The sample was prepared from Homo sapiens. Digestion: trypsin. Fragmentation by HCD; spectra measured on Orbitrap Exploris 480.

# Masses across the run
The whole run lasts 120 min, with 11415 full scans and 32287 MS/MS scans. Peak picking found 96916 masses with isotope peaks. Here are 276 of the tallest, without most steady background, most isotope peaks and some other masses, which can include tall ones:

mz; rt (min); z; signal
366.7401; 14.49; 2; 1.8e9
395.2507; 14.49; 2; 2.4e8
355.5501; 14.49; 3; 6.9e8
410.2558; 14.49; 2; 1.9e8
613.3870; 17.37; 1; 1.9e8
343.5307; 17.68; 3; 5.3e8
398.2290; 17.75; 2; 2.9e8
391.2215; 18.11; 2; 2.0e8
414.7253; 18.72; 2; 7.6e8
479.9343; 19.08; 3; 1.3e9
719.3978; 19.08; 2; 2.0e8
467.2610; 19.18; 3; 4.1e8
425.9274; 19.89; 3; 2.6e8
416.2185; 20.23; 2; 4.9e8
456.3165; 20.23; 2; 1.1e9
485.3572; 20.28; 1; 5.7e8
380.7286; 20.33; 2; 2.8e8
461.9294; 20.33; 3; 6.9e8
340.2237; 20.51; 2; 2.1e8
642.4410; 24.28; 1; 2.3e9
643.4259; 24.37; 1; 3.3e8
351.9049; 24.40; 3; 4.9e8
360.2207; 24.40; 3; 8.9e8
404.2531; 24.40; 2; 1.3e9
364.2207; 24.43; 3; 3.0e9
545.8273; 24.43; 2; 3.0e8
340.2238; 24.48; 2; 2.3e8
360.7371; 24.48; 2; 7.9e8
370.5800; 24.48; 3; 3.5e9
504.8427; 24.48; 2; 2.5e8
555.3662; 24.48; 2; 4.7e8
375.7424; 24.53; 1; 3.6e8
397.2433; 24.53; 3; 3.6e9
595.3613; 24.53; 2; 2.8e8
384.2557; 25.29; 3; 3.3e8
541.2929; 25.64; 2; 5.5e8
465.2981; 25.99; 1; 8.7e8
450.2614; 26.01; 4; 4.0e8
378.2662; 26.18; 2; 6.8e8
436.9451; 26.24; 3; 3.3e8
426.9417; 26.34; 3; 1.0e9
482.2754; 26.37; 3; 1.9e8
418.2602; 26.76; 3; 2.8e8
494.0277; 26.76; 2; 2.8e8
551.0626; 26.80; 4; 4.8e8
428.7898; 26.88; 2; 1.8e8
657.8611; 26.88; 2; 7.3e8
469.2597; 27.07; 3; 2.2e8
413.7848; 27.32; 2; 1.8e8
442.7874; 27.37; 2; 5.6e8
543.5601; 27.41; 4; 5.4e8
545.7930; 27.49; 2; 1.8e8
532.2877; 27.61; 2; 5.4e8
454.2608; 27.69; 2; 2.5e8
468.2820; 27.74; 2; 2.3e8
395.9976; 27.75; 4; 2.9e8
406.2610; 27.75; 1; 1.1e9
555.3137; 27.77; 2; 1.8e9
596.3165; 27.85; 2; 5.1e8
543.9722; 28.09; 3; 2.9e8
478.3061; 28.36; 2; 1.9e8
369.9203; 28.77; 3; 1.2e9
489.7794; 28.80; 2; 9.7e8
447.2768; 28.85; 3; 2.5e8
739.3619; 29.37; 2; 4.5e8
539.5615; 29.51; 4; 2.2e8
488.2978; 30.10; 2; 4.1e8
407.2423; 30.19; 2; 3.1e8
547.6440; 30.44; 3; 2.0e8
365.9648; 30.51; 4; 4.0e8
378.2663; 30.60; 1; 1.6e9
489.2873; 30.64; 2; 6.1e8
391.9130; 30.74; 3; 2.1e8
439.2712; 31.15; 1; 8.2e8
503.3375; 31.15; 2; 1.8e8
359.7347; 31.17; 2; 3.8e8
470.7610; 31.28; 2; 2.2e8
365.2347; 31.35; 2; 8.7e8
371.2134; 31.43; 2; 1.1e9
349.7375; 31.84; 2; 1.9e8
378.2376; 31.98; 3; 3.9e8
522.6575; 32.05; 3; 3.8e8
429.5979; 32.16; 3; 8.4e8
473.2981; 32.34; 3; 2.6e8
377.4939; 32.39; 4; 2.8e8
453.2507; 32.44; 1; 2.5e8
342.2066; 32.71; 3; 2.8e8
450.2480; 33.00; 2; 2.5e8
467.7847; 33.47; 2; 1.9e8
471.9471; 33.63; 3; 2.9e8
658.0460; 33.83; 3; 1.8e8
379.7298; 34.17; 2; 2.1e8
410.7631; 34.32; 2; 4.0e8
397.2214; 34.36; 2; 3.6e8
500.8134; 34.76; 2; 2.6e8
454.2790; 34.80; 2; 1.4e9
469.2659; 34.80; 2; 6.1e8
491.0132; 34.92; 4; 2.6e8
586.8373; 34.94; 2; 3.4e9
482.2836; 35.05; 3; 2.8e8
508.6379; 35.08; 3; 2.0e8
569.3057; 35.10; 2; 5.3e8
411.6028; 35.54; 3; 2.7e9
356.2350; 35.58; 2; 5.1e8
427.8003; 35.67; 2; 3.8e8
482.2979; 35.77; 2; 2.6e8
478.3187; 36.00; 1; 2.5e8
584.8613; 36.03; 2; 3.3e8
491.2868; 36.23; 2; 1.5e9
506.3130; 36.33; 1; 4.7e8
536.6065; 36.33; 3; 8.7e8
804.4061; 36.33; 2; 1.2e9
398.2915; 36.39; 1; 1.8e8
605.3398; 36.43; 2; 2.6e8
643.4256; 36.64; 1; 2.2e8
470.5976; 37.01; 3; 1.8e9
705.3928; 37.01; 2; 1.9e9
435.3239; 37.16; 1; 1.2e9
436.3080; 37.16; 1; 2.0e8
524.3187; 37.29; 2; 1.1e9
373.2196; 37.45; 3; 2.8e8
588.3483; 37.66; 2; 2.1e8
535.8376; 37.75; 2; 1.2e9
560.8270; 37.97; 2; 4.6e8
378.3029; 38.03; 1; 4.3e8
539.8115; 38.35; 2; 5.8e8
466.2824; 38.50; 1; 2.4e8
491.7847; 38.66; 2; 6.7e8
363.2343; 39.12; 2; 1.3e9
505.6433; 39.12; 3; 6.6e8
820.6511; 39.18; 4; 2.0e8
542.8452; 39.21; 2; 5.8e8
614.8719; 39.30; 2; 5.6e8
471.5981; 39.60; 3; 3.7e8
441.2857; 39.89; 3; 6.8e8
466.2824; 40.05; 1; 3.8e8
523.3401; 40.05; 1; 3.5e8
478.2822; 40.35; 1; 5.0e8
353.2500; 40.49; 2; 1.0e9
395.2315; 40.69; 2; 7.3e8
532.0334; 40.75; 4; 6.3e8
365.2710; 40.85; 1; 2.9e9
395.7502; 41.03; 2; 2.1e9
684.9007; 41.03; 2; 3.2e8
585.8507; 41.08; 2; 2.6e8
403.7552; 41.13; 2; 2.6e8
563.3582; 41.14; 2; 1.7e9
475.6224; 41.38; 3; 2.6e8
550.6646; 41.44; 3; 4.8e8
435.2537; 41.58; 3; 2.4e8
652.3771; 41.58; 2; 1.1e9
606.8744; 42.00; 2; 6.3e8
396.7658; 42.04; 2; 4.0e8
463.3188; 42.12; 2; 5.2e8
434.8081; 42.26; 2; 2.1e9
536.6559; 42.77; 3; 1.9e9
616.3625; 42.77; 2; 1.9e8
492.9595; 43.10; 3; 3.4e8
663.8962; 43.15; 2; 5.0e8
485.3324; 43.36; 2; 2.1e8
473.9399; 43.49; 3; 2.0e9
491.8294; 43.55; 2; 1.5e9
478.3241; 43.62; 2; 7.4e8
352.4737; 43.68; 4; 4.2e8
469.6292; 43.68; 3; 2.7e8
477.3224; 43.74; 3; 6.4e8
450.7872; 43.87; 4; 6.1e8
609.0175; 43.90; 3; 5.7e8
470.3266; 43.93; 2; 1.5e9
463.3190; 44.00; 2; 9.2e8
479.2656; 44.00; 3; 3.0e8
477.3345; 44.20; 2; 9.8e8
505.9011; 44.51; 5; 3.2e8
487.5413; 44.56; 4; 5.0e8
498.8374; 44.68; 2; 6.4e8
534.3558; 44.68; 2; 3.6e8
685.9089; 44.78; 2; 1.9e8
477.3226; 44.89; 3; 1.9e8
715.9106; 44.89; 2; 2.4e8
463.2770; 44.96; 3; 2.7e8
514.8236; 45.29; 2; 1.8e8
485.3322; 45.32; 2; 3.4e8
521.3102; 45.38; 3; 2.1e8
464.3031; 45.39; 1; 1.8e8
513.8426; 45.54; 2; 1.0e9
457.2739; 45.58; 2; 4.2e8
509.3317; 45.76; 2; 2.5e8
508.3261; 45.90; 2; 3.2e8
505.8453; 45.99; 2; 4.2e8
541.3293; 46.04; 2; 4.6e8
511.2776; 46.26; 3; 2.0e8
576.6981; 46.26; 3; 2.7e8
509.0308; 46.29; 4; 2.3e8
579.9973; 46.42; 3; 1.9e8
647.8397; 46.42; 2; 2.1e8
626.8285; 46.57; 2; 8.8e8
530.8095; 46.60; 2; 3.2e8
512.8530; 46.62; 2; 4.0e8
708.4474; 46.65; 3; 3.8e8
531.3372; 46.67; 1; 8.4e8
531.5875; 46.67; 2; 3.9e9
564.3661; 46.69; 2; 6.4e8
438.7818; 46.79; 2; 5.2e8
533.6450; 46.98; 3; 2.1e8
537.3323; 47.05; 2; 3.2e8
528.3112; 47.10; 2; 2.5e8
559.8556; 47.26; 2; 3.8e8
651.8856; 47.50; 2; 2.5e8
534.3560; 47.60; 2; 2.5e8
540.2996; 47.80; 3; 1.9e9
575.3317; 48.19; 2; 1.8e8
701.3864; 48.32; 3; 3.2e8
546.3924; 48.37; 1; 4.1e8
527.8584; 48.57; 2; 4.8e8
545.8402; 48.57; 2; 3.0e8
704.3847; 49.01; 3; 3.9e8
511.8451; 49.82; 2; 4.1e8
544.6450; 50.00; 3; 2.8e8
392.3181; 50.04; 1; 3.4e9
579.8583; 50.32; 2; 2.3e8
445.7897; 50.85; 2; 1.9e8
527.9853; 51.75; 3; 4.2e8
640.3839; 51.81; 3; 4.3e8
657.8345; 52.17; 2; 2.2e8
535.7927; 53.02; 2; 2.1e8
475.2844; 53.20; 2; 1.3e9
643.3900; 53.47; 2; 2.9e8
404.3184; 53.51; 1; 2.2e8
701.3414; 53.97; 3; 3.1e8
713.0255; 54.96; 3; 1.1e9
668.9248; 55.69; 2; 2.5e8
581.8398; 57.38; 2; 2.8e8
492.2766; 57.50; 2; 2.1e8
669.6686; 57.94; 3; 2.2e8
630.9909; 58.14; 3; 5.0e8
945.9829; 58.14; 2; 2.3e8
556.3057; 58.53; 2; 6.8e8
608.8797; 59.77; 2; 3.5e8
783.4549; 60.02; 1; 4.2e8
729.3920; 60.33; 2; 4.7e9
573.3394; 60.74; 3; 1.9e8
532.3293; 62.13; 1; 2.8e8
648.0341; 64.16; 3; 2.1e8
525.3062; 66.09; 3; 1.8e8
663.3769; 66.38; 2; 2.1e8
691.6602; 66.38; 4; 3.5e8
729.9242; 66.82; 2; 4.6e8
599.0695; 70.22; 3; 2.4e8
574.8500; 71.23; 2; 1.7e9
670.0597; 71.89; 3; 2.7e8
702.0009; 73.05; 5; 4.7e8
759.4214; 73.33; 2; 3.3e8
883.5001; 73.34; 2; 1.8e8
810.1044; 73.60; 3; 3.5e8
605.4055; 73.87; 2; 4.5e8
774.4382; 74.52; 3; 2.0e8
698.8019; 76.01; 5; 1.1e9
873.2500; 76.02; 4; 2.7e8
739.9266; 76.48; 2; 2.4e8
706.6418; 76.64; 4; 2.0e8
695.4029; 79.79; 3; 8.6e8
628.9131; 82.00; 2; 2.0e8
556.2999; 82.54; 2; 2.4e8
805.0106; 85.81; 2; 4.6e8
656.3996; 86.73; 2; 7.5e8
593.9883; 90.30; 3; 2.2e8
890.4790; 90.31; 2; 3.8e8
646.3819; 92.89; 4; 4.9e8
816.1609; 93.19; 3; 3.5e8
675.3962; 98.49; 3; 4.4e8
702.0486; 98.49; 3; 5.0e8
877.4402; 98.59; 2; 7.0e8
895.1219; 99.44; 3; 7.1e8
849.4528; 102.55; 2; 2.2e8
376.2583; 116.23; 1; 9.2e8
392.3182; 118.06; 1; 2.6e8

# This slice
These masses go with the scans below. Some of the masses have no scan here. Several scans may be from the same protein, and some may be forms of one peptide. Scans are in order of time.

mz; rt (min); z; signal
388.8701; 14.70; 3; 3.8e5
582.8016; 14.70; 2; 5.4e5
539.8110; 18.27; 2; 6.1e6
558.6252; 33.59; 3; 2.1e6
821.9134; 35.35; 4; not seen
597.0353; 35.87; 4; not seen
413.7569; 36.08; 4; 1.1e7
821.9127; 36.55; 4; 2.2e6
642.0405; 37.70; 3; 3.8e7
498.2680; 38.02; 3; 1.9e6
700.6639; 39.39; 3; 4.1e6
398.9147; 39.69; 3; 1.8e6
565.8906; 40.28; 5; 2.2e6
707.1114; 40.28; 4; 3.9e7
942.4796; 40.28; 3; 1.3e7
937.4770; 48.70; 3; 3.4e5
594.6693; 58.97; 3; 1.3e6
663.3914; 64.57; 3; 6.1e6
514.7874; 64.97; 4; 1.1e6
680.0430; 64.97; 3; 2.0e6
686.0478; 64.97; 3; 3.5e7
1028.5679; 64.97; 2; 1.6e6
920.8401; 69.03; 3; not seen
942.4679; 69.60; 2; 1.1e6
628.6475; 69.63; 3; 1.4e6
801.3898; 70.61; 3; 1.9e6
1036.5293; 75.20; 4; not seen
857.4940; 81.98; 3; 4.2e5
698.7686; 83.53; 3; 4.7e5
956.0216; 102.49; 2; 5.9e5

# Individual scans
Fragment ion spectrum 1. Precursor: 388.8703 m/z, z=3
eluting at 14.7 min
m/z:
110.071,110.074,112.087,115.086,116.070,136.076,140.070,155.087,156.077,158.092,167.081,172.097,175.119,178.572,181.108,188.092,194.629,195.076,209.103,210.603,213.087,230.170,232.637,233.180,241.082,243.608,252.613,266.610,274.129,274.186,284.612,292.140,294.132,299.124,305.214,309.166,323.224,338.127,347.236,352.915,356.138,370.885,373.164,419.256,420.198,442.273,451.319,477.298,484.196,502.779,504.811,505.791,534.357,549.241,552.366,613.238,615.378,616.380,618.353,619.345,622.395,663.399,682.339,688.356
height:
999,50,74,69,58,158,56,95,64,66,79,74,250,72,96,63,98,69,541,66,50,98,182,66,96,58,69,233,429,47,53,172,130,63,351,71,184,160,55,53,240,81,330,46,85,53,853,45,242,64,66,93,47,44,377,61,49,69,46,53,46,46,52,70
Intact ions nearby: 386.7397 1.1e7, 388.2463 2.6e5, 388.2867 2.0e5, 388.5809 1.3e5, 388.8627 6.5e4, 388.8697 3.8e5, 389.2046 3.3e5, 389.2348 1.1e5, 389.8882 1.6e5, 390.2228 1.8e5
Sequence: HAM(ox)QETK(tmtpro) - 98%
From: Caldesmon (CALD1, Q05682)
Explained peaks: Imm-H (110.071) | b3(2+) (178.572) | a2 (181.108) | b2 (209.103) | b3-64 (292.140) | intact tag (305.214) | b3-18 (338.127) | b3 (356.138) | b4-64 (420.198) | y1 (451.319) | b4 (484.196) | y2-18 (534.357) | b5-64 (549.241) | y2 (552.366) | b5 (613.238) | y3-18 (663.399)

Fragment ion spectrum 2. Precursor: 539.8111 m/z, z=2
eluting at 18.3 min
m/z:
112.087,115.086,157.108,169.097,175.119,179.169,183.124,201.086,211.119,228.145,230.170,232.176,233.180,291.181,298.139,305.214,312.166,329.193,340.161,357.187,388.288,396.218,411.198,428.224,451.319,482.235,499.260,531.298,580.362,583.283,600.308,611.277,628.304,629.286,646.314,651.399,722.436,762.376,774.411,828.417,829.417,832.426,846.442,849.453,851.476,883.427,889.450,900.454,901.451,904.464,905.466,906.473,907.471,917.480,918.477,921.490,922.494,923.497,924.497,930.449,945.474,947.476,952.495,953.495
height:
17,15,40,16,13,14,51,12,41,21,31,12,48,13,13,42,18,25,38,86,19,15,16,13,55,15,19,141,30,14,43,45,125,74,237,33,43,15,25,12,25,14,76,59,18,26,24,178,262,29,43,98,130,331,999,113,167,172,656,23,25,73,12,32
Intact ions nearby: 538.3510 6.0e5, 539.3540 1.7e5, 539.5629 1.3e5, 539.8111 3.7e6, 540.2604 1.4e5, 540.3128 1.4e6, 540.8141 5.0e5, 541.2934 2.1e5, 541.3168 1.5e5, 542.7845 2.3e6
Sequence: RAEAAEK(tmtpro) - 75%; another sequence or form - 25%
From: Caldesmon (CALD1, Q05682) (or a close relative), if the peptide is right
Explained peaks: Imm-R-17 (112.087) | b2-17 (211.119) | b2 (228.145) | intact tag (305.214) | a3 (329.193) | b3-17 (340.161) | b3 (357.187) | b4-17 (411.198) | b4 (428.224) | y1 (451.319) | b5-17 (482.235) | b5 (499.260) | parent-17(2+) (531.298) | y2 (580.362) | a6 (600.308) | b6-17 (611.277) | b6 (628.304) | y3 (651.399) | y4 (722.436) | y5 (851.476)

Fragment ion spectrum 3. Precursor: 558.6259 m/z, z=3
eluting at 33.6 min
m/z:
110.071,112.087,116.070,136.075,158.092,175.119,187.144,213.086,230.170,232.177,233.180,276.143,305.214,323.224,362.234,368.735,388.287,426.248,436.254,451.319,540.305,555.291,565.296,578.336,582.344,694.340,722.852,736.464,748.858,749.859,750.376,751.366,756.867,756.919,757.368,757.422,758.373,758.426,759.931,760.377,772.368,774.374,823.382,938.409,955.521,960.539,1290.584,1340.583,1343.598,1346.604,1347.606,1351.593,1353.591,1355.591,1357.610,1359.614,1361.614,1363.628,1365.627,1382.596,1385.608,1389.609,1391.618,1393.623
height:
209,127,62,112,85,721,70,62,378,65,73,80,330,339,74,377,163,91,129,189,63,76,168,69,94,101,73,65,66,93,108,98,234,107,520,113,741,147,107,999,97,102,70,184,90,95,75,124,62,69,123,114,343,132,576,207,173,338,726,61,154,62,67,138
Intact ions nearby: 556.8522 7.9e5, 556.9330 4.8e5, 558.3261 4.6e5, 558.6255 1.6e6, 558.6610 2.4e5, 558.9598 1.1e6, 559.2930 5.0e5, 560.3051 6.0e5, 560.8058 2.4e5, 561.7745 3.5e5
Sequence: (tmtpro)-MEEEDK(tmtpro)ER - 99%
From: Caldesmon (CALD1, Q05682)
Explained peaks: Imm-R-17 (112.087) | y1-17 (158.092) | y1 (175.119) | intact tag (305.214) | y3(2+) (368.735) | y4(2+) (426.248) | b1 (436.254) | y6(2+) (555.291) | b2 (565.296) | b3 (694.340) | y3 (736.464) | b7(2+) (750.376) | b4 (823.382) | b5 (938.409)

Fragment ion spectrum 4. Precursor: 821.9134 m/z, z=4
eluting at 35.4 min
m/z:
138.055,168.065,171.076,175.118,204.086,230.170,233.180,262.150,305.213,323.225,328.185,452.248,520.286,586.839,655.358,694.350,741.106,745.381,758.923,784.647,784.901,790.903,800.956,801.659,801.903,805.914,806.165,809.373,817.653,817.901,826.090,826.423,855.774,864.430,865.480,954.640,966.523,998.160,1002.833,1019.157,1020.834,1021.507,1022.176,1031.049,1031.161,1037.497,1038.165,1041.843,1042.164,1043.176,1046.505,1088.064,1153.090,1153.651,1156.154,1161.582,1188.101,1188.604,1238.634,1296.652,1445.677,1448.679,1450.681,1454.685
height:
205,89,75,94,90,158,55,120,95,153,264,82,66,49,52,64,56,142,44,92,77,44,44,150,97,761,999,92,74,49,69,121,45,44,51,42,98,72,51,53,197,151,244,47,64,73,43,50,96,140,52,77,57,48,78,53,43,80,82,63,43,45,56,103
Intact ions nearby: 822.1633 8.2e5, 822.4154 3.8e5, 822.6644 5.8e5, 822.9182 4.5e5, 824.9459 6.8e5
Sequence: (tmtpro)-M(ox)QNDTAENETTEK(tmtpro)EEK(tmtpro)SESR - 99%
From: Caldesmon (CALD1, Q05682)
Explained peaks: y1 (175.118) | y2 (262.150) | intact tag (305.213) | b1 (452.248) | y6(2+) (520.286) | b3 (694.350) | b4-64 (745.381) | y8(2+) (800.956) | parent-64(4+) (805.914) | parent-64(4+) M+1 (806.165) | b4 (809.373) | parent-17(4+) (817.653) | parent-17(4+) M+1 (817.901) | y16(3+) (826.090) | y16(3+) M+1 (826.423) | y17(3+) (864.430) | y9(2+) (865.480) | y11(2+) (966.523) | y12(2+) (1031.049) | b19(3+) (1037.497) | b7-64 (1046.505) | y13(2+) (1088.064) | y15(2+) (1188.101) | y15(2+) M+1 (1188.604) | y16(2+) (1238.634)

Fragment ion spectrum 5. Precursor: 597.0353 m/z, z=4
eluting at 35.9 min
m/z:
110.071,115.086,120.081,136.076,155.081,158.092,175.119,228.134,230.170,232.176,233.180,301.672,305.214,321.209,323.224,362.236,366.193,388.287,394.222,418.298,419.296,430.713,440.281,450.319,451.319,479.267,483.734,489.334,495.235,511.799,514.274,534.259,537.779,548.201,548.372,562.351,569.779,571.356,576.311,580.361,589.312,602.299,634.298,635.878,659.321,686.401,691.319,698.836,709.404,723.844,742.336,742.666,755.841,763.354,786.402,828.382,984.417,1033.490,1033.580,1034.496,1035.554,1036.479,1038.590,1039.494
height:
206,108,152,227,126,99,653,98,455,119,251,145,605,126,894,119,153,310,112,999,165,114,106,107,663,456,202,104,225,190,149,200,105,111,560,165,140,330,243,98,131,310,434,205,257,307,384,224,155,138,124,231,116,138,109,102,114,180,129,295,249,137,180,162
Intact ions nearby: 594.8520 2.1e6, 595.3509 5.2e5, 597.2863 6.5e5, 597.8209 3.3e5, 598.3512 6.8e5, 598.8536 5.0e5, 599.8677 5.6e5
Sequence: (tmtpro)-IAYQRN(deam)DDDEEEAARER - 50%; (tmtpro)-IAYQ(deam)RNDDDEEEAARER - 35%; another sequence or form - 15%
Too few site-determining ions to place the modification firmly.
From: Caldesmon (CALD1, Q05682)
Explained peaks under the best match: Imm-Y (136.076) | y1-17 (158.092) | y1 (175.119) | y5(2+) (301.672) | intact tag (305.214) | y6(2+) (366.193) | b1 (418.298) | y7(2+) (430.713) | b2 (489.334) | y8(2+) (495.235) | y4-17 (514.274) | b9(2+) (698.836) | b10(2+) (763.354) | y16(2+) (984.417) | b6-18 (1033.580)

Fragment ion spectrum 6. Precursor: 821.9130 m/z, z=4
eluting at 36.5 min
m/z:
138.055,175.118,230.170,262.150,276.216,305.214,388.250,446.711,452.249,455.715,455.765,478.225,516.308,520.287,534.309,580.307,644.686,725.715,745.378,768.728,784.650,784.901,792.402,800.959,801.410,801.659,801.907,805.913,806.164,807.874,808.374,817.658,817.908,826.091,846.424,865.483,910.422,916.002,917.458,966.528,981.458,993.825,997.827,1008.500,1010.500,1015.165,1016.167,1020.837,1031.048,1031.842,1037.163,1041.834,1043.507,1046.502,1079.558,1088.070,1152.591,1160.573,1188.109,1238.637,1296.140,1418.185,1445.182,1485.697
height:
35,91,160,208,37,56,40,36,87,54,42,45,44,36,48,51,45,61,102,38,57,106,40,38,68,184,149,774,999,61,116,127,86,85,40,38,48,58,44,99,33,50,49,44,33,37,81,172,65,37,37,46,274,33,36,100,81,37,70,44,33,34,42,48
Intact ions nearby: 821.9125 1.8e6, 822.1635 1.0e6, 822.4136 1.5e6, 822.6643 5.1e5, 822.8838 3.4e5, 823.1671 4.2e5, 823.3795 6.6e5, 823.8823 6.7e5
The same precursor as scan 4. Shared peaks include scan 4's y8(2+), y9(2+), y11(2+), y12(2+), y13(2+), y15(2+), y16(2+) and y16(3+).
Sequence: (tmtpro)-M(ox)QNDTAENETTEK(tmtpro)EEK(tmtpro)SESR - 99%
From: Caldesmon (CALD1, Q05682)
Explained peaks: y1 (175.118) | y2 (262.150) | intact tag (305.214) | b1 (452.249) | y5(2+) (455.765) | y4 (478.225) | b2-64 (516.308) | y6(2+) (520.287) | y8(3+) (534.309) | b2 (580.307) | y11(3+) (644.686) | y13(3+) (725.715) | b4-64 (745.378) | y14(3+) (768.728) | y15(3+) (792.402) | y8(2+) (800.959) | parent-64(4+) (805.913) | parent-64(4+) M+1 (806.164) | parent-17(4+) (817.658) | parent-17(4+) M+1 (817.908) | y16(3+) (826.091) | b5-64 (846.424) | y9(2+) (865.483) | b5 (910.422) | y10(2+) (916.002) | b6-64 (917.458) | y11(2+) (966.528) | b6 (981.458) | b18(3+) (1008.500) | y12(2+) (1031.048) | b7-64 (1046.502) | y13-17(2+) (1079.558) | y13(2+) (1088.070) | y14(2+) (1152.591) | y15(2+) (1188.109) | y16(2+) (1238.637) | y17(2+) (1296.140)

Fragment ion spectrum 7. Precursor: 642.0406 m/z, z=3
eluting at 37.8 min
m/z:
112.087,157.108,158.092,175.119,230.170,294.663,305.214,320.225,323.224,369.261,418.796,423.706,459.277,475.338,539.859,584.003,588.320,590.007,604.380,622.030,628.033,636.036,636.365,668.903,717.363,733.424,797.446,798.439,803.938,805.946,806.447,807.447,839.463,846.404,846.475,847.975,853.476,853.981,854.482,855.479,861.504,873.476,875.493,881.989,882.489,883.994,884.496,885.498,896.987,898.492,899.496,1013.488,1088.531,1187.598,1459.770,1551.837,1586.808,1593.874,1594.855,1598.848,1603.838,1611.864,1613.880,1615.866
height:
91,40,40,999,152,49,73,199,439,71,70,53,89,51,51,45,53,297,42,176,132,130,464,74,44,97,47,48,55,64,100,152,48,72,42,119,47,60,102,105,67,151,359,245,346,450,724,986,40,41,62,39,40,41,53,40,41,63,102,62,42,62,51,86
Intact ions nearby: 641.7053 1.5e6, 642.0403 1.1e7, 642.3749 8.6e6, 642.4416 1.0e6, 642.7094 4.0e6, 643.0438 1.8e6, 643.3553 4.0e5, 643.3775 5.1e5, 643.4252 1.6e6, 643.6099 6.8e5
Sequence: (tmtpro)-K(tmtpro)VLEEEEQRR - 99%
From: Caldesmon (CALD1, Q05682)
Explained peaks: Imm-R-17 (112.087) | y1-18 (157.108) | y1-17 (158.092) | y1 (175.119) | y4(2+) (294.663) | intact tag (305.214) | b1(2+) (369.261) | b2(2+) (418.796) | y6(2+) (423.706) | y3 (459.277) | b3(2+) (475.338) | b4(2+) (539.859) | y4 (588.320) | b5(2+) (604.380) | parent-18(3+) (636.036) | parent-17(3+) (636.365) | b6(2+) (668.903) | y5 (717.363) | b7(2+) (733.424) | b8(2+) (797.446) | y6 (846.404) | b9(2+) (875.493) | y8 (1088.531) | y9 (1187.598)

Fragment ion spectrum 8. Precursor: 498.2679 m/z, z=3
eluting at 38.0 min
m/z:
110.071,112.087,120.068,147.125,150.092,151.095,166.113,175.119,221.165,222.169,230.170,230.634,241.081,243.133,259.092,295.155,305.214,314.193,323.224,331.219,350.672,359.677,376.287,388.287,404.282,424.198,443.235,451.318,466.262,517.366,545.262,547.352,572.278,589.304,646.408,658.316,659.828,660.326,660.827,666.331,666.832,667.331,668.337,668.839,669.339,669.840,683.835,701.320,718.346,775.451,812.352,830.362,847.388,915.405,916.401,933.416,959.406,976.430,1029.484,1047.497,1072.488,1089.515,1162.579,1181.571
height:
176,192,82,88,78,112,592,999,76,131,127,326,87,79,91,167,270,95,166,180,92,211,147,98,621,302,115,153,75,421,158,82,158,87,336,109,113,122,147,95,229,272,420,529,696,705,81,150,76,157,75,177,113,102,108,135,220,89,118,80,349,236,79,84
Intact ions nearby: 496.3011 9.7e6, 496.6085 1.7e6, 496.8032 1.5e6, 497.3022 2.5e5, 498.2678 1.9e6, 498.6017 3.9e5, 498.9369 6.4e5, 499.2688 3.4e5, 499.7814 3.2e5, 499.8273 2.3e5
Sequence: (tmtpro)-VLEEEEQ(deam)RR - 99%
From: Caldesmon (CALD1, Q05682)
Explained peaks: Imm-R-17 (112.087) | y2(2+) (166.113) | y1 (175.119) | y3(2+) (230.634) | EE-18 internal (241.081) | LE internal (243.133) | EE internal (259.092) | y4(2+) (295.155) | intact tag (305.214) | y2-17 (314.193) | y2 (331.219) | y5-18(2+) (350.672) | y5(2+) (359.677) | a1 (376.287) | b1 (404.282) | y6(2+) (424.198) | y3-17 (443.235) | b2 (517.366) | y8(2+) (545.262) | y4-17 (572.278) | y4 (589.304) | b3 (646.408) | y5-17 (701.320) | y5 (718.346) | b4 (775.451) | y6-17 (830.362) | y6 (847.388) | y7-17 (959.406) | y7 (976.430) | y8-17 (1072.488) | y8 (1089.515) | b7 (1162.579)

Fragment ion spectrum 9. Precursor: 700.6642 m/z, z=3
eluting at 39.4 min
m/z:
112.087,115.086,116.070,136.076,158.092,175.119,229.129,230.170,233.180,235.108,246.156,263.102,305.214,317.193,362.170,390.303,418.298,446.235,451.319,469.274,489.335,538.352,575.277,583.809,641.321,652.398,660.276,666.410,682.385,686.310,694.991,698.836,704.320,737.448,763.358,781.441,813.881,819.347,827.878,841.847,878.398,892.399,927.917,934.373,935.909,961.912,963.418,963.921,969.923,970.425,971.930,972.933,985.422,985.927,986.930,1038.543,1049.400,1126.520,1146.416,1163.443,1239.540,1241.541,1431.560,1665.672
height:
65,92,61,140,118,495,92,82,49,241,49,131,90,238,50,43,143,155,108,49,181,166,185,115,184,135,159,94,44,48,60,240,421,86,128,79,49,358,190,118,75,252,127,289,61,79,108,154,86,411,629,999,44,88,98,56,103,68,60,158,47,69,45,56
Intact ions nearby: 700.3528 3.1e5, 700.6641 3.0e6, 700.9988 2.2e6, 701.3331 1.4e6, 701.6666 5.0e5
Sequence: (tmtpro)-IAYQ(deam)RNDDDEEEAAR - 99%
From: Caldesmon (CALD1, Q05682)
Explained peaks: Imm-R-17 (112.087) | Imm-Y (136.076) | y1-17 (158.092) | y1 (175.119) | y2-17 (229.129) | AY internal (235.108) | y2 (246.156) | intact tag (305.214) | y3 (317.193) | a1 (390.303) | b1 (418.298) | y4 (446.235) | b5(2+) (469.274) | b2 (489.335) | y5 (575.277) | b7(2+) (583.809) | b8(2+) (641.321) | b3 (652.398) | y11(2+) (660.276) | y6-18 (686.310) | parent-17(3+) (694.991) | b9(2+) (698.836) | y6 (704.320) | b10(2+) (763.358) | b4 (781.441) | y7 (819.347) | b11(2+) (827.878) | y14(2+) (841.847) | b12(2+) (892.399) | b13(2+) (927.917) | y8 (934.373) | y9 (1049.400) | y10-17 (1146.416) | y10 (1163.443) | y12-17 (1431.560) | y14-17 (1665.672)

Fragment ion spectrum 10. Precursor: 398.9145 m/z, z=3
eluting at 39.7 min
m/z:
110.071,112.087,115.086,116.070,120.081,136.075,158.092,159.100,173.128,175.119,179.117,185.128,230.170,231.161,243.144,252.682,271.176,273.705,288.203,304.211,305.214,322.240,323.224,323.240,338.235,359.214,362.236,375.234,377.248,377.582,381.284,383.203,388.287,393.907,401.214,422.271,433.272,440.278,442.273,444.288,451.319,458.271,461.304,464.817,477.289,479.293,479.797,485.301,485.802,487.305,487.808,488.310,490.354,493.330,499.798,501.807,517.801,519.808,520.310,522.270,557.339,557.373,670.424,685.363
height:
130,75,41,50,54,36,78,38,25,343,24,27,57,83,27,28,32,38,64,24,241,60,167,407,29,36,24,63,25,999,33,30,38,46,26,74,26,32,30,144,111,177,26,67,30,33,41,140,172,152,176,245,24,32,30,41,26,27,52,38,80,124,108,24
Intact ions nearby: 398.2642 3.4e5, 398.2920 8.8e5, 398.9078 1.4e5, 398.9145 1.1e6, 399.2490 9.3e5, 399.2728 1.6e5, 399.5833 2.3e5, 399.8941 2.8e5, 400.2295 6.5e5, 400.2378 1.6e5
Sequence: (tmtpro)-RLVM(ox)SIR - 99%
From: Replication protein A 70 kDa DNA-binding subunit (RPA1, P27694) (or a close relative)
Explained peaks: Imm-R-17 (112.087) | y1-17 (158.092) | y1 (175.119) | y3-18(2+) (179.117) | b1(2+) (231.161) | y2-17 (271.176) | y2 (288.203) | intact tag (305.214) | y3 (375.234) | parent-64(3+) (377.582) | y4-64 (458.271) | b6-18(2+) (501.807) | y4 (522.270) | y5-64 (557.339) | b2-17 (557.373) | y6-64 (670.424)

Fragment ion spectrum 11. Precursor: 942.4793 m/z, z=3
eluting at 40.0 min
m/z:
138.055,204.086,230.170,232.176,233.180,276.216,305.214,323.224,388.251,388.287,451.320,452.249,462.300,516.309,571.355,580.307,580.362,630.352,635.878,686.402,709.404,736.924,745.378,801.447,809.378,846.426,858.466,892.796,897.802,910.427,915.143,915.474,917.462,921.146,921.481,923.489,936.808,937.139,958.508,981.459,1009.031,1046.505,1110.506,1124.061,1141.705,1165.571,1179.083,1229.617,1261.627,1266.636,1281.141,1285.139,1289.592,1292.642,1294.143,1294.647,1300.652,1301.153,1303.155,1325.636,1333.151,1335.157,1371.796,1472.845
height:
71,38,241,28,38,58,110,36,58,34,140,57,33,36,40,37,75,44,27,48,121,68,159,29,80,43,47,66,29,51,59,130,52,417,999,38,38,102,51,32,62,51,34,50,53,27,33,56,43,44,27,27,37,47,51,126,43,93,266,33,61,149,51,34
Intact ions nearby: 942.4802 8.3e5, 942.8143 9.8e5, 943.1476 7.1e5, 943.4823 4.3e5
Compared with scan 6, this peptide measures about 459.21 Da lighter. Recurring here: that scan's b1, b2, b5 and b6. Shifted by that mass, divided by the ion's charge: scan 6's y8(2+) to 571.355 (y4(2+) here), y9(2+) to 635.878 (y5(2+) here), y10(2+) to 686.402 (y6(2+) here), y11(2+) to 736.924 (y7(2+) here), y12(2+) to 801.447 (y8(2+) here).
Sequence: (tmtpro)-M(ox)QNDTAENETTEK(tmtpro)EEK(tmtpro) - 99%
From: Caldesmon (CALD1, Q05682)
Explained peaks: intact tag (305.214) | y1 (451.320) | b1 (452.249) | b2-64 (516.309) | y4(2+) (571.355) | b2 (580.307) | y2 (580.362) | b3-64 (630.352) | y5(2+) (635.878) | y6(2+) (686.402) | y3 (709.404) | y7(2+) (736.924) | b4-64 (745.378) | y8(2+) (801.447) | b4 (809.378) | b5-64 (846.426) | y9(2+) (858.466) | b5 (910.427) | b6-64 (917.462) | parent-64(3+) (921.146) | parent-64(3+) M+1 (921.481) | parent-17(3+) (936.808) | parent-17(3+) M+1 (937.139) | y11(2+) (958.508) | b6 (981.459) | y12(2+) (1009.031) | b7-64 (1046.505) | b7 (1110.506) | y4 (1141.705) | y15-17(2+) (1179.083) | b9-64 (1289.592) | y6 (1371.796) | y7 (1472.845)

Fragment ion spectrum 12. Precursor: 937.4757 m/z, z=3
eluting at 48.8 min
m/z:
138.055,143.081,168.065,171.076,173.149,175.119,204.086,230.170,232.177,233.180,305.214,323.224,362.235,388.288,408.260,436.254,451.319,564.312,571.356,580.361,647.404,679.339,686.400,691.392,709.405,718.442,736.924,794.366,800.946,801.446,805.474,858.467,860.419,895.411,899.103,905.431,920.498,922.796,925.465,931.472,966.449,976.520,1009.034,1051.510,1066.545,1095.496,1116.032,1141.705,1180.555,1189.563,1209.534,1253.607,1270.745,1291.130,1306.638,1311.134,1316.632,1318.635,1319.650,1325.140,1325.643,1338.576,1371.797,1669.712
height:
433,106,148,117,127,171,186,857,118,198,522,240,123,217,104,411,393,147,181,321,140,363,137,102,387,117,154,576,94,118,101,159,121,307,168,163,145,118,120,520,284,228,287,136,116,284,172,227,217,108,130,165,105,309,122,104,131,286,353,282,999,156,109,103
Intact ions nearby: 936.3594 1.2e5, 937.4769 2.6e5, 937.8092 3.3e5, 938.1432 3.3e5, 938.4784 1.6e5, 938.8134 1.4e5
Against scan 11, this peptide measures about 15.01 Da lighter. Recurring here: scan 11's y4, y4(2+), y6, y6(2+), y7(2+), y8(2+), y9(2+) and y12(2+). Moved by the same mass: that scan's b4 to 794.366, b5 to 895.411, b6 to 966.449, b7 to 1095.496.
Sequence: (tmtpro)-MQN(deam)DTAENETTEK(tmtpro)EEK(tmtpro) - 98%
From: Caldesmon (CALD1, Q05682)
Explained peaks: intact tag (305.214) | a1 (408.260) | b1 (436.254) | y1 (451.319) | b2 (564.312) | y4(2+) (571.356) | y2 (580.361) | b3 (679.339) | y6(2+) (686.400) | y3-18 (691.392) | y3 (709.405) | y7(2+) (736.924) | b4 (794.366) | y8(2+) (801.446) | y9(2+) (858.467) | b5 (895.411) | parent-18(3+) (931.472) | b6 (966.449) | y12(2+) (1009.034) | b13(2+) (1051.510) | y13(2+) (1066.545) | b7 (1095.496) | b14(2+) (1116.032) | y4 (1141.705) | b15(2+) (1180.555) | b8 (1209.534) | y5 (1270.745) | b9 (1338.576) | y6 (1371.797) | b12 (1669.712)

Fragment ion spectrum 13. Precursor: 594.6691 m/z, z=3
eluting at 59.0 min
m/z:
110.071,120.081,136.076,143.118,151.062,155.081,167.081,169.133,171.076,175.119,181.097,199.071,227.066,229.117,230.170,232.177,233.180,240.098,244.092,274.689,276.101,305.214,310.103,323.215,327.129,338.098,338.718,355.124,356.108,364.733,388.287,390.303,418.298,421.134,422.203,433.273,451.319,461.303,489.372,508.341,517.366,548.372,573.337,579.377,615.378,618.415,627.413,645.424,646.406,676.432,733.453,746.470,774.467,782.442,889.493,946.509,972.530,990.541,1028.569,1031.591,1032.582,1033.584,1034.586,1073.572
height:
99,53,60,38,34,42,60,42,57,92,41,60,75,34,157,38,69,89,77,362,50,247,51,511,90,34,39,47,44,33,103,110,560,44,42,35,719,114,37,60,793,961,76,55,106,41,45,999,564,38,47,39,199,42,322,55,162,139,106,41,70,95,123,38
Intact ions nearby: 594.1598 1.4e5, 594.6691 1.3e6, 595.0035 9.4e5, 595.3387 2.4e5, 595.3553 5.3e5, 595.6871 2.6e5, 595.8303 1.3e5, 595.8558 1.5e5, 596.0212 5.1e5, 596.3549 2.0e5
Sequence: (tmtpro)-IVEQDTM(ox)PPK(tmtpro) - 99%
From: ATP-dependent RNA helicase DDX3X (DDX3X, O00571) (or a close relative)
Explained peaks: VE internal (229.117) | QD internal (244.092) | y2(2+) (274.689) | intact tag (305.214) | y3(2+) (323.215) | a1 (390.303) | b1 (418.298) | y1 (451.319) | a2 (489.372) | b2 (517.366) | y2 (548.372) | parent-64(3+) (573.337) | a3 (618.415) | y3-18 (627.413) | y3 (645.424) | b3 (646.406) | a4 (746.470) | b4 (774.467) | b5 (889.493) | b6-18 (972.530) | b6 (990.541) | b7-64 (1073.572)

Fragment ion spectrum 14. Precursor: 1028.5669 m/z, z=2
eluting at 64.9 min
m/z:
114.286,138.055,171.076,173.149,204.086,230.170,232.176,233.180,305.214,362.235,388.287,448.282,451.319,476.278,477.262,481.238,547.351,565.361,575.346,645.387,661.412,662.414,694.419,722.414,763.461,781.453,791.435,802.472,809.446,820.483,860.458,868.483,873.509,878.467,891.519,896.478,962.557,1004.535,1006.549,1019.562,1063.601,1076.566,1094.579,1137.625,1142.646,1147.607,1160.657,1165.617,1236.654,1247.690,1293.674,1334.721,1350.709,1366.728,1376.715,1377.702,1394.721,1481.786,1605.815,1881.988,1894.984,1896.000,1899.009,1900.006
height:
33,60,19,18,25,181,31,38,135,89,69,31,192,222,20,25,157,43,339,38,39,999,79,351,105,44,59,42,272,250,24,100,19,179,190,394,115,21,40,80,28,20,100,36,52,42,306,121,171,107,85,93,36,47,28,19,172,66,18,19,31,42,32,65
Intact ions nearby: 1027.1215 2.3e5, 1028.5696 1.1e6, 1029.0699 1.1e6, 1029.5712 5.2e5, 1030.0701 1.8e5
Sequence: (tmtpro)-GNVFSSPTAAGTPNK(tmtpro) - 99%
From: Caldesmon (CALD1, Q05682)
Explained peaks: intact tag (305.214) | b1 (362.235) | a2 (448.282) | y1 (451.319) | b2 (476.278) | a3 (547.351) | y2 (565.361) | b3 (575.346) | y3-17 (645.387) | y3 (662.414) | a4 (694.419) | b4 (722.414) | y4 (763.461) | a5 (781.453) | b5-18 (791.435) | y5-18 (802.472) | b5 (809.446) | y5 (820.483) | a6 (868.483) | y6-18 (873.509) | b6-18 (878.467) | y6 (891.519) | b6 (896.478) | y7 (962.557) | parent-18(2+) (1019.562) | y8 (1063.601) | b8-18 (1076.566) | b8 (1094.579) | a9 (1137.625) | y9-18 (1142.646) | b9-18 (1147.607) | y9 (1160.657) | b9 (1165.617) | b10 (1236.654) | y10 (1247.690) | b11 (1293.674) | y11 (1334.721) | a12 (1366.728) | b12-18 (1376.715) | b12-17 (1377.702) | b12 (1394.721) | y12 (1481.786) | b14 (1605.815)

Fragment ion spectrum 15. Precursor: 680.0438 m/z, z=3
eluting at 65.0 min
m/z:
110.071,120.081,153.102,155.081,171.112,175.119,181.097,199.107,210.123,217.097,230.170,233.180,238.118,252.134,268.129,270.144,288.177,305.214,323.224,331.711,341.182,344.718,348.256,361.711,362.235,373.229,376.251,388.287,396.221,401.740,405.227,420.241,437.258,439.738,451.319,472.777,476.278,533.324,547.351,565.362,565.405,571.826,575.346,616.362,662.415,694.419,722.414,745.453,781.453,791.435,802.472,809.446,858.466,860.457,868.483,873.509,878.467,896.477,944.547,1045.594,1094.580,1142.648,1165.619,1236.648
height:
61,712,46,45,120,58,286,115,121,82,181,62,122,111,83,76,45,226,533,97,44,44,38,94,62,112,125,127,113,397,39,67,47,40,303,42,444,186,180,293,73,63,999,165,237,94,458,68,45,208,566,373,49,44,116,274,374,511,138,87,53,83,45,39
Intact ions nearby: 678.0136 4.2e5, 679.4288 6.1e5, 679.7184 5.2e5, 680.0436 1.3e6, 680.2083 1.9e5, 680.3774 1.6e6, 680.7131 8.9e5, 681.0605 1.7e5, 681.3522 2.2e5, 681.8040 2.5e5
Against scan 14, this peptide measures about 18.01 Da lighter. Shared peaks include that scan's b5, b6, b8, b9, b10, y1, y2 and y3. Moved by the same mass: scan 14's y4 to 745.453, y5 to 802.472, y6 to 873.509, y7 to 944.547, y8 to 1045.594.
Sequence: (tmtpro)-GNVFSSPTAAGT(-h2o)PNK(tmtpro) - 90%
From: Caldesmon (CALD1, Q05682)
Explained peaks: Imm-F (120.081) | T(-h2o)P-28 internal (153.102) | PT-28 internal (171.112) | T(-h2o)P internal (181.097) | PT internal (199.107) | GT(-h2o)P internal (238.118) | PTA-18 internal (252.134) | PTA internal (270.144) | intact tag (305.214) | y3(2+) (331.711) | PTAA internal (341.182) | b1 (362.235) | y4(2+) (373.229) | y5(2+) (401.740) | y6(2+) (437.258) | y1 (451.319) | y7(2+) (472.777) | b2 (476.278) | a3 (547.351) | y2 (565.362) | y9(2+) (571.826) | b3 (575.346) | y3 (662.415) | a4 (694.419) | b4 (722.414) | y4 (745.453) | a5 (781.453) | b5-18 (791.435) | y5 (802.472) | b5 (809.446) | a6 (868.483) | y6 (873.509) | b6-18 (878.467) | b6 (896.477) | y7 (944.547) | y8 (1045.594) | b8 (1094.580) | y9 (1142.648) | b9 (1165.619) | b10 (1236.648)

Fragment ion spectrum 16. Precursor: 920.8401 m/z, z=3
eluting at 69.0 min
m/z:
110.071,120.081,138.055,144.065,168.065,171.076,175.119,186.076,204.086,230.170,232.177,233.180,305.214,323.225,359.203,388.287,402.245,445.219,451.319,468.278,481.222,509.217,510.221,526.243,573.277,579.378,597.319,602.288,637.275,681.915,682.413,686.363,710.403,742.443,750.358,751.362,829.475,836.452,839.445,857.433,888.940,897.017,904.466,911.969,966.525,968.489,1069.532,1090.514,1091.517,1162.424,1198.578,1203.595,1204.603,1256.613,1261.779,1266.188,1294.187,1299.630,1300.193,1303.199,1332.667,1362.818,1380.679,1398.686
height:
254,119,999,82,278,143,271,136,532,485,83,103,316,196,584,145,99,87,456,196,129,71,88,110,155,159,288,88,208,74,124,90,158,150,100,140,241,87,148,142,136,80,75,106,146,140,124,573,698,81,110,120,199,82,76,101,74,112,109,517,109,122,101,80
Sequence: (tmtpro)-YEIEETETVTK(tmtpro)SYQK(tmtpro) - 99%
From: Caldesmon (CALD1, Q05682)
Explained peaks: intact tag (305.214) | y1 (451.319) | b1 (468.278) | y2 (579.378) | b2 (597.319) | y6(2+) (681.915) | a3 (682.413) | b3 (710.403) | y3 (742.443) | y4 (829.475) | b4 (839.445) | y10(2+) (897.017) | b11(2+) (966.525) | b5 (968.489) | b6 (1069.532) | b7 (1198.578) | y5 (1261.779) | b8 (1299.630) | y6 (1362.818) | b9-18 (1380.679) | b9 (1398.686)

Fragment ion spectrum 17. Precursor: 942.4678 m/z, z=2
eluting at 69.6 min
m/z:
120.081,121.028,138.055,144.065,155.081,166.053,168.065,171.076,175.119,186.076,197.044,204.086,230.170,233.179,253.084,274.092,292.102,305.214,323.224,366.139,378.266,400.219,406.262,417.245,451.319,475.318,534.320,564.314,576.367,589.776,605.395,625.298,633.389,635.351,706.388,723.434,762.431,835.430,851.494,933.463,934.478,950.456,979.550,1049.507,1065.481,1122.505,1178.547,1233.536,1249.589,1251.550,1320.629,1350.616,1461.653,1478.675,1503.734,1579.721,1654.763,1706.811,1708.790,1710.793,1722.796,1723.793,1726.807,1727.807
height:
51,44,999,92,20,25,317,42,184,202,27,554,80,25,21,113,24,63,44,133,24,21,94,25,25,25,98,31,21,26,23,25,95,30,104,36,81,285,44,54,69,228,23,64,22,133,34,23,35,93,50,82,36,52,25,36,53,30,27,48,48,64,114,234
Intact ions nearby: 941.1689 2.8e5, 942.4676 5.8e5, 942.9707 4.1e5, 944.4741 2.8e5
Sequence: (tmtpro)-TQVEGDDEAAFLER - 99%
From: Caldesmon (CALD1, Q05682)
Explained peaks: Imm-F (120.081) | y1 (175.119) | intact tag (305.214) | a1 (378.266) | y3-17 (400.219) | b1 (406.262) | y3 (417.245) | b2 (534.320) | y4 (564.314) | a3 (605.395) | b3 (633.389) | y5 (635.351) | y6 (706.388) | b4 (762.431) | y7 (835.430) | parent-18(2+) (933.463) | b6 (934.478) | y8 (950.456) | b7 (1049.507) | y9 (1065.481) | y10 (1122.505) | b8 (1178.547) | y11-18 (1233.536) | b9 (1249.589) | y11 (1251.550) | b10 (1320.629) | y12 (1350.616) | y13-17 (1461.653) | y13 (1478.675)

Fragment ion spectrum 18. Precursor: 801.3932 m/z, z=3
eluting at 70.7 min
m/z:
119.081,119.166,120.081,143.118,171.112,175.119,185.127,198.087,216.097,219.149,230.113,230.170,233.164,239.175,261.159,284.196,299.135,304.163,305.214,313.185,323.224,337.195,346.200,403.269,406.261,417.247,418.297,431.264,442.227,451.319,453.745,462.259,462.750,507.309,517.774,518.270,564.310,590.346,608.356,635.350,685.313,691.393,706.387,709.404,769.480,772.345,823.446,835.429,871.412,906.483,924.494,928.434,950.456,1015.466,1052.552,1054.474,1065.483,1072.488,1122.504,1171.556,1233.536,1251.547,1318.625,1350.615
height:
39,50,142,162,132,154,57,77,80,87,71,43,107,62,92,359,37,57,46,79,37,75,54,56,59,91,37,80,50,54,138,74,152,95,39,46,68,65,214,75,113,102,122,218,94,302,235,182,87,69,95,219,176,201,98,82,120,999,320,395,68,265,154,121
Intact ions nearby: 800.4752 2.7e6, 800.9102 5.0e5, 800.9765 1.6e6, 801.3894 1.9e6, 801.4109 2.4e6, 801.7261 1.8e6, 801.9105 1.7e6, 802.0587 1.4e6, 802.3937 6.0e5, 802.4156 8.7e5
Compared with scan 17, this peptide measures about 518.24 Da heavier. The peaks in common include scan 17's y5, y6, y7, y8, y9, y10, y11 and y12. Moved by the same mass: scan 17's b2 to 1052.552 (b7 here).
Sequence: (tmtpro)-TTTTNTQVEGDDEAAFLER - 99%
From: Caldesmon (CALD1, Q05682)
Explained peaks: Imm-F (120.081) | y1 (175.119) | y2 (304.163) | intact tag (305.214) | b1 (406.261) | y3 (417.247) | b2 (507.309) | y4 (564.310) | b3-18 (590.346) | b3 (608.356) | y5 (635.350) | b4-18 (691.393) | y6 (706.387) | b4 (709.404) | b5 (823.446) | y7 (835.429) | b6-18 (906.483) | b6 (924.494) | y8 (950.456) | b7 (1052.552) | y9 (1065.483) | y10 (1122.504) | y11-18 (1233.536) | y11 (1251.547) | y12 (1350.615)

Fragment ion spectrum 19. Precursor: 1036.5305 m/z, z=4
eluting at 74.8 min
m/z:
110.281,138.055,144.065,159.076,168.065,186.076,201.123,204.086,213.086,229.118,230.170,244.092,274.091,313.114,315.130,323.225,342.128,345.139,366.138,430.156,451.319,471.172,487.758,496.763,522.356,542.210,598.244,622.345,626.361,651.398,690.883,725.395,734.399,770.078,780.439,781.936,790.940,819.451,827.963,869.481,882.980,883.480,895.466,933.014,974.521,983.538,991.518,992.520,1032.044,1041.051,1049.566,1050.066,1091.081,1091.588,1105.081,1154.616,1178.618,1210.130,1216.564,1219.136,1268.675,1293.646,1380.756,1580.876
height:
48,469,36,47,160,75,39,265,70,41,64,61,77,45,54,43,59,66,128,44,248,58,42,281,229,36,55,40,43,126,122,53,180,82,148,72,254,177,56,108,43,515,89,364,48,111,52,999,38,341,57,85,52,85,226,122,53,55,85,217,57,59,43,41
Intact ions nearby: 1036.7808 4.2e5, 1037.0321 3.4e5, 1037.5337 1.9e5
Sequence: (tmtpro)-QK(tmtpro)QEEESLGQVTDQVEVN(deam)AQN(deam)SVPDEEAK(tmtpro) - 50%; (tmtpro)-QK(tmtpro)QEEESLGQVTDQVEVNAQ(deam)N(deam)SVPDEEAK(tmtpro) - 25%; (tmtpro)-QK(tmtpro)QEEESLGQVTDQVEVNAQN(deam)SVPDEEAK(tmtpro) picked at isotope +1 - 15%
From: Caldesmon (CALD1, Q05682)
Explained peaks under the best match: SL internal (201.123) | PD internal (213.086) | VE internal (229.118) | DQ internal (244.092) | N(deam)AQ internal (315.130) | PDE internal (342.128) | TDQ internal (345.139) | N(deam)AQN(deam) internal (430.156) | y1 (451.319) | PDEE internal (471.172) | y6-18(2+) (487.758) | y6(2+) (496.763) | y2 (522.356) | PDEEA internal (542.210) | b5(2+) (626.361) | y3 (651.398) | b6(2+) (690.883) | b7-18(2+) (725.395) | b7(2+) (734.399) | y4 (780.439) | b8-18(2+) (781.936) | b8(2+) (790.940) | b9(2+) (819.451) | b10(2+) (883.480) | y5 (895.466) | b11(2+) (933.014) | b12(2+) (983.538) | y6 (992.520) | b13(2+) (1041.051) | y7 (1091.588) | b14(2+) (1105.081) | b15(2+) (1154.616) | y8 (1178.618) | b16-18(2+) (1210.130) | b16(2+) (1219.136) | b17(2+) (1268.675) | y9 (1293.646) | b6 (1380.756) | b8 (1580.876)

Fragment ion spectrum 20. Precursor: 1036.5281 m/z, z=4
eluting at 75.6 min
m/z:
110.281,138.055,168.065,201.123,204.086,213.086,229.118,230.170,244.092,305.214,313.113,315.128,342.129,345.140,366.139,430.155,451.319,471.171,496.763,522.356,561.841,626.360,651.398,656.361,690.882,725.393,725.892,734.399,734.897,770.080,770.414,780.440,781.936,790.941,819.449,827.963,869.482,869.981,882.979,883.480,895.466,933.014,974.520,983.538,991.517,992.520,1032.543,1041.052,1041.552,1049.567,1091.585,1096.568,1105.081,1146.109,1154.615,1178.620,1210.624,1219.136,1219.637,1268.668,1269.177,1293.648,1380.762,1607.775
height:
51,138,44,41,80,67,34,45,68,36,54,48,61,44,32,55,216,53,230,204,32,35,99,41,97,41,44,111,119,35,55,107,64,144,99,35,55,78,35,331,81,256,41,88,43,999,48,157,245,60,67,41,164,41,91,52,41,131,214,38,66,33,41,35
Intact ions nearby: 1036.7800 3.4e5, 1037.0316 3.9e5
Sequence: (tmtpro)-QK(tmtpro)QEEESLGQVTDQVEVN(deam)AQN(deam)SVPDEEAK(tmtpro) - 65%; (tmtpro)-QK(tmtpro)QEEESLGQVTDQVEVNAQ(deam)N(deam)SVPDEEAK(tmtpro) - 25%
Too few site-determining ions to place the modification firmly.
From: Caldesmon (CALD1, Q05682)
Explained peaks under the best match: SL internal (201.123) | PD internal (213.086) | VE internal (229.118) | DQ internal (244.092) | intact tag (305.214) | N(deam)AQ internal (315.128) | PDE internal (342.129) | TDQ internal (345.140) | N(deam)AQN(deam) internal (430.155) | y1 (451.319) | PDEE internal (471.171) | y6(2+) (496.763) | y2 (522.356) | b4(2+) (561.841) | b5(2+) (626.360) | y3 (651.398) | b6(2+) (690.882) | b7-18(2+) (725.393) | b7-17(2+) (725.892) | b7(2+) (734.399) | b7(2+) M+1 (734.897) | y4 (780.440) | b8-18(2+) (781.936) | b8(2+) (790.941) | b9(2+) (819.449) | b10(2+) (883.480) | y5 (895.466) | b11(2+) (933.014) | b12(2+) (983.538) | y6 (992.520) | b13-17(2+) (1032.543) | b13(2+) (1041.052) | b13(2+) M+1 (1041.552) | y7 (1091.585) | b14-17(2+) (1096.568) | b14(2+) (1105.081) | b15-17(2+) (1146.109) | b15(2+) (1154.615) | y8 (1178.620) | b16-17(2+) (1210.624) | b16(2+) (1219.136) | b16(2+) M+1 (1219.637) | b17(2+) (1268.668) | b17(2+) M+1 (1269.177) | y9 (1293.648) | b6 (1380.762) | y12 (1607.775)

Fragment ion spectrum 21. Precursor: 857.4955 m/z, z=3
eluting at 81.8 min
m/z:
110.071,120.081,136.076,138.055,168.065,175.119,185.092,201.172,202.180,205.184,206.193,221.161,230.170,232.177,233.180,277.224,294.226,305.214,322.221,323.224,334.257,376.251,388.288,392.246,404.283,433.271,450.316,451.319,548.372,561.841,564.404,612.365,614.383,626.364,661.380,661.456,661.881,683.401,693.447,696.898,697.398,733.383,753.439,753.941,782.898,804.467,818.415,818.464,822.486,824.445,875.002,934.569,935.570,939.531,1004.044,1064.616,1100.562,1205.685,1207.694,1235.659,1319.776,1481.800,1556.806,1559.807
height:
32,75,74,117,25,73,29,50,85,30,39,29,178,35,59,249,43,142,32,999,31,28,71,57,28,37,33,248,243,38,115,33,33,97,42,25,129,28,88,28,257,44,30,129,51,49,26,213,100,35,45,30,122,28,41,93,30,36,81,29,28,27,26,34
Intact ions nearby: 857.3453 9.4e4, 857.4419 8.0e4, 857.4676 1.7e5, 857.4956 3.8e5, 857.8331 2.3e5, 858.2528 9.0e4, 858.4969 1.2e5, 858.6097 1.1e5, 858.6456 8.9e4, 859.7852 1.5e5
Sequence: (tmtpro)-QK(tmtpro)QQ(deam)EAALELEELK(tmtpro) - 40%; (tmtpro)-QK(tmtpro)Q(deam)QEAALELEELK(tmtpro) - 40%; (tmtpro)-Q(deam)K(tmtpro)QQEAALELEELK(tmtpro) - 15%
Too few site-determining ions to place the modification firmly.
From: Caldesmon (CALD1, Q05682)
Explained peaks under the best match: intact tag (305.214) | b1 (433.271) | y1 (451.319) | b4(2+) (561.841) | y2 (564.404) | b5(2+) (626.364) | b6(2+) (661.881) | y3 (693.447) | b7(2+) (697.398) | b8(2+) (753.941) | y4-18 (804.467) | b9(2+) (818.464) | y4 (822.486) | b10(2+) (875.002) | y5 (935.570) | b11(2+) (939.531) | b12(2+) (1004.044) | y6 (1064.616) | y9 (1319.776)

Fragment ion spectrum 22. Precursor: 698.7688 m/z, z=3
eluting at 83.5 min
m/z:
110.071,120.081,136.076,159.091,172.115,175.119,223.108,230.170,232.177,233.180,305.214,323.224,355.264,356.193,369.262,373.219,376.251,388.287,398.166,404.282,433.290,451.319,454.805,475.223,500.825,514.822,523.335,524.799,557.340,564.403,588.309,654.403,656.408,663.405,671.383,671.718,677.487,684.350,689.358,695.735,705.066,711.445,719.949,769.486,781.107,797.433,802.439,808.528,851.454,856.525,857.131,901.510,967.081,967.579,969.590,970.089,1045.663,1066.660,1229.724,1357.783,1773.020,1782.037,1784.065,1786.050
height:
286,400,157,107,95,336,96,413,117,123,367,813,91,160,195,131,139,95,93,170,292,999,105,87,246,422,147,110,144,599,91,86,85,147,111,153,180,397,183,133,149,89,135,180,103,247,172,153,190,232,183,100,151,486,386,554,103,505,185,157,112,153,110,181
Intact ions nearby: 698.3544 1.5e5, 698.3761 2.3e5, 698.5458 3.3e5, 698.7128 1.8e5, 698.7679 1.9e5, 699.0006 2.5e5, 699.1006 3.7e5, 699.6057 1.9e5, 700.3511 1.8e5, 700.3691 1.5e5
Sequence: (tmtpro)-K(tmtpro)QYPISLVLAPTR - 99%
From: ATP-dependent RNA helicase DDX3X (DDX3X, O00571) (or a close relative)
Explained peaks: Imm-Y (136.076) | y1 (175.119) | intact tag (305.214) | y3-17 (356.193) | b1(2+) (369.262) | y3 (373.219) | b2(2+) (433.290) | b3(2+) (514.822) | y5 (557.340) | b6-18(2+) (654.403) | y6 (656.408) | b6(2+) (663.405) | b7(2+) (719.949) | y7 (769.486) | y8 (856.525) | y10 (1066.660) | y11 (1229.724) | y12 (1357.783)

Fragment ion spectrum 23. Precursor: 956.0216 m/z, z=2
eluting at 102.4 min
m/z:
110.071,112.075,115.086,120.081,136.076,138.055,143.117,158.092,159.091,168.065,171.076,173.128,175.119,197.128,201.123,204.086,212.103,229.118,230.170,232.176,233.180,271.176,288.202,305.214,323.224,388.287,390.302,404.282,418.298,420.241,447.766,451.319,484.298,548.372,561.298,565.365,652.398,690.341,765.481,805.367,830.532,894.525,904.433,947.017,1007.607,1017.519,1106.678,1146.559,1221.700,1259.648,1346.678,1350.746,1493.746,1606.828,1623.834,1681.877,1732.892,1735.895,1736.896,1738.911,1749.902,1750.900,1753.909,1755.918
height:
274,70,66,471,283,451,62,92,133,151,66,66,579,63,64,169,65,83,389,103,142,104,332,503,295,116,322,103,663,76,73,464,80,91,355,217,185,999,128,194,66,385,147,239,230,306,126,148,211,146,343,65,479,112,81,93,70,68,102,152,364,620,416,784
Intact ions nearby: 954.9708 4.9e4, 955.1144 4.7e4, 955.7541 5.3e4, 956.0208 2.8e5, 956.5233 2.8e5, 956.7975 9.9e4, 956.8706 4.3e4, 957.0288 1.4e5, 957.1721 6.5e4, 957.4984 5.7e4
Sequence: (tmtpro)-LFSLELVDESGEIR - 99%
From: Replication protein A 70 kDa DNA-binding subunit (RPA1, P27694)
Explained peaks: Imm-F (120.081) | y1-17 (158.092) | SL-28 internal (173.128) | y1 (175.119) | SL internal (201.123) | y2-17 (271.176) | y2 (288.202) | intact tag (305.214) | a1 (390.302) | b1 (418.298) | y5 (561.298) | b2 (565.365) | b3 (652.398) | y6 (690.341) | b4 (765.481) | y7 (805.367) | b5 (894.525) | y8 (904.433) | parent-18(2+) (947.017) | b6 (1007.607) | y9 (1017.519) | b7 (1106.678) | y10 (1146.559) | b8 (1221.700) | y11 (1259.648) | y12 (1346.678) | b9 (1350.746) | y13 (1493.746) | b12 (1623.834)

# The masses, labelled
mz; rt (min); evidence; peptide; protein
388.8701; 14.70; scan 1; HAM(ox)QETK(tmtpro); CALD1
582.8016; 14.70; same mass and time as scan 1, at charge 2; HAM(ox)QETK(tmtpro); CALD1
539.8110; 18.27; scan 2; RAEAAEK(tmtpro) (uncertain); CALD1 (or a close relative), if the peptide is right
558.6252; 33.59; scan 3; (tmtpro)-MEEEDK(tmtpro)ER; CALD1
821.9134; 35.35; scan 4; (tmtpro)-M(ox)QNDTAENETTEK(tmtpro)EEK(tmtpro)SESR; CALD1
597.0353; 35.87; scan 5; (tmtpro)-IAYQRN(deam)DDDEEEAARER (site uncertain); CALD1
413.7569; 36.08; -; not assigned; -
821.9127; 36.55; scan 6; (tmtpro)-M(ox)QNDTAENETTEK(tmtpro)EEK(tmtpro)SESR; CALD1
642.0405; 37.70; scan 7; (tmtpro)-K(tmtpro)VLEEEEQRR; CALD1
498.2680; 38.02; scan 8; (tmtpro)-VLEEEEQ(deam)RR; CALD1
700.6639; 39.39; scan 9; (tmtpro)-IAYQ(deam)RNDDDEEEAAR; CALD1
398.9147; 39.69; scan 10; (tmtpro)-RLVM(ox)SIR; RPA1 (or a close relative)
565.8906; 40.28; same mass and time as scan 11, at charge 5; (tmtpro)-M(ox)QNDTAENETTEK(tmtpro)EEK(tmtpro); CALD1
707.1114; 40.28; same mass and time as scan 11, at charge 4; (tmtpro)-M(ox)QNDTAENETTEK(tmtpro)EEK(tmtpro); CALD1
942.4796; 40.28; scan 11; (tmtpro)-M(ox)QNDTAENETTEK(tmtpro)EEK(tmtpro); CALD1
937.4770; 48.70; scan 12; (tmtpro)-MQN(deam)DTAENETTEK(tmtpro)EEK(tmtpro); CALD1
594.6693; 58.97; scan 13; (tmtpro)-IVEQDTM(ox)PPK(tmtpro); DDX3X (or a close relative)
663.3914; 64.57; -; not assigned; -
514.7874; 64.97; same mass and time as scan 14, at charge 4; (tmtpro)-GNVFSSPTAAGTPNK(tmtpro); CALD1
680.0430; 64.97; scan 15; (tmtpro)-GNVFSSPTAAGT(-h2o)PNK(tmtpro); CALD1
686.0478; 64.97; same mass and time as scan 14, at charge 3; (tmtpro)-GNVFSSPTAAGTPNK(tmtpro); CALD1
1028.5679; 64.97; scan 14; (tmtpro)-GNVFSSPTAAGTPNK(tmtpro); CALD1
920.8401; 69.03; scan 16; (tmtpro)-YEIEETETVTK(tmtpro)SYQK(tmtpro); CALD1
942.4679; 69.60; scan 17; (tmtpro)-TQVEGDDEAAFLER; CALD1
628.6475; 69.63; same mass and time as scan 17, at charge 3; (tmtpro)-TQVEGDDEAAFLER; CALD1
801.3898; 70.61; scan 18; (tmtpro)-TTTTNTQVEGDDEAAFLER; CALD1
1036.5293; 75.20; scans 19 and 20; (tmtpro)-QK(tmtpro)QEEESLGQVTDQVEVN(deam)AQN(deam)SVPDEEAK(tmtpro) (site uncertain); CALD1
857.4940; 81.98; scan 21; (tmtpro)-QK(tmtpro)QQ(deam)EAALELEELK(tmtpro) (site uncertain); CALD1
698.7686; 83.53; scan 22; (tmtpro)-K(tmtpro)QYPISLVLAPTR; DDX3X (or a close relative)
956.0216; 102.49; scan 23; (tmtpro)-LFSLELVDESGEIR; RPA1

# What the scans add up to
- Scans 1, 3, 4, 5, 6, 7, 8, 9, 11, 12, 14, 15, 16, 17, 18, 19, 20 and 21: 14 peptides of Caldesmon (CALD1, Q05682). These scans cover residues 25-41, 52-99, 137-156, 160-174, 257-264, 397-403, 556-569, 577-586 and 719-733 of its 793 residues. Scan 2 may belong here too.
- Scans 10 and 23: 2 peptides of Replication protein A 70 kDa DNA-binding subunit (RPA1, P27694). These scans cover residues 221-234 and 605-611 of its 616 residues. 1 of the peptides could also come from a close relative.
- Scans 13 and 22: 2 peptides of ATP-dependent RNA helicase DDX3X (DDX3X, O00571). These scans cover residues 264-276 and 364-373 of its 662 residues. Each could also come from a close relative.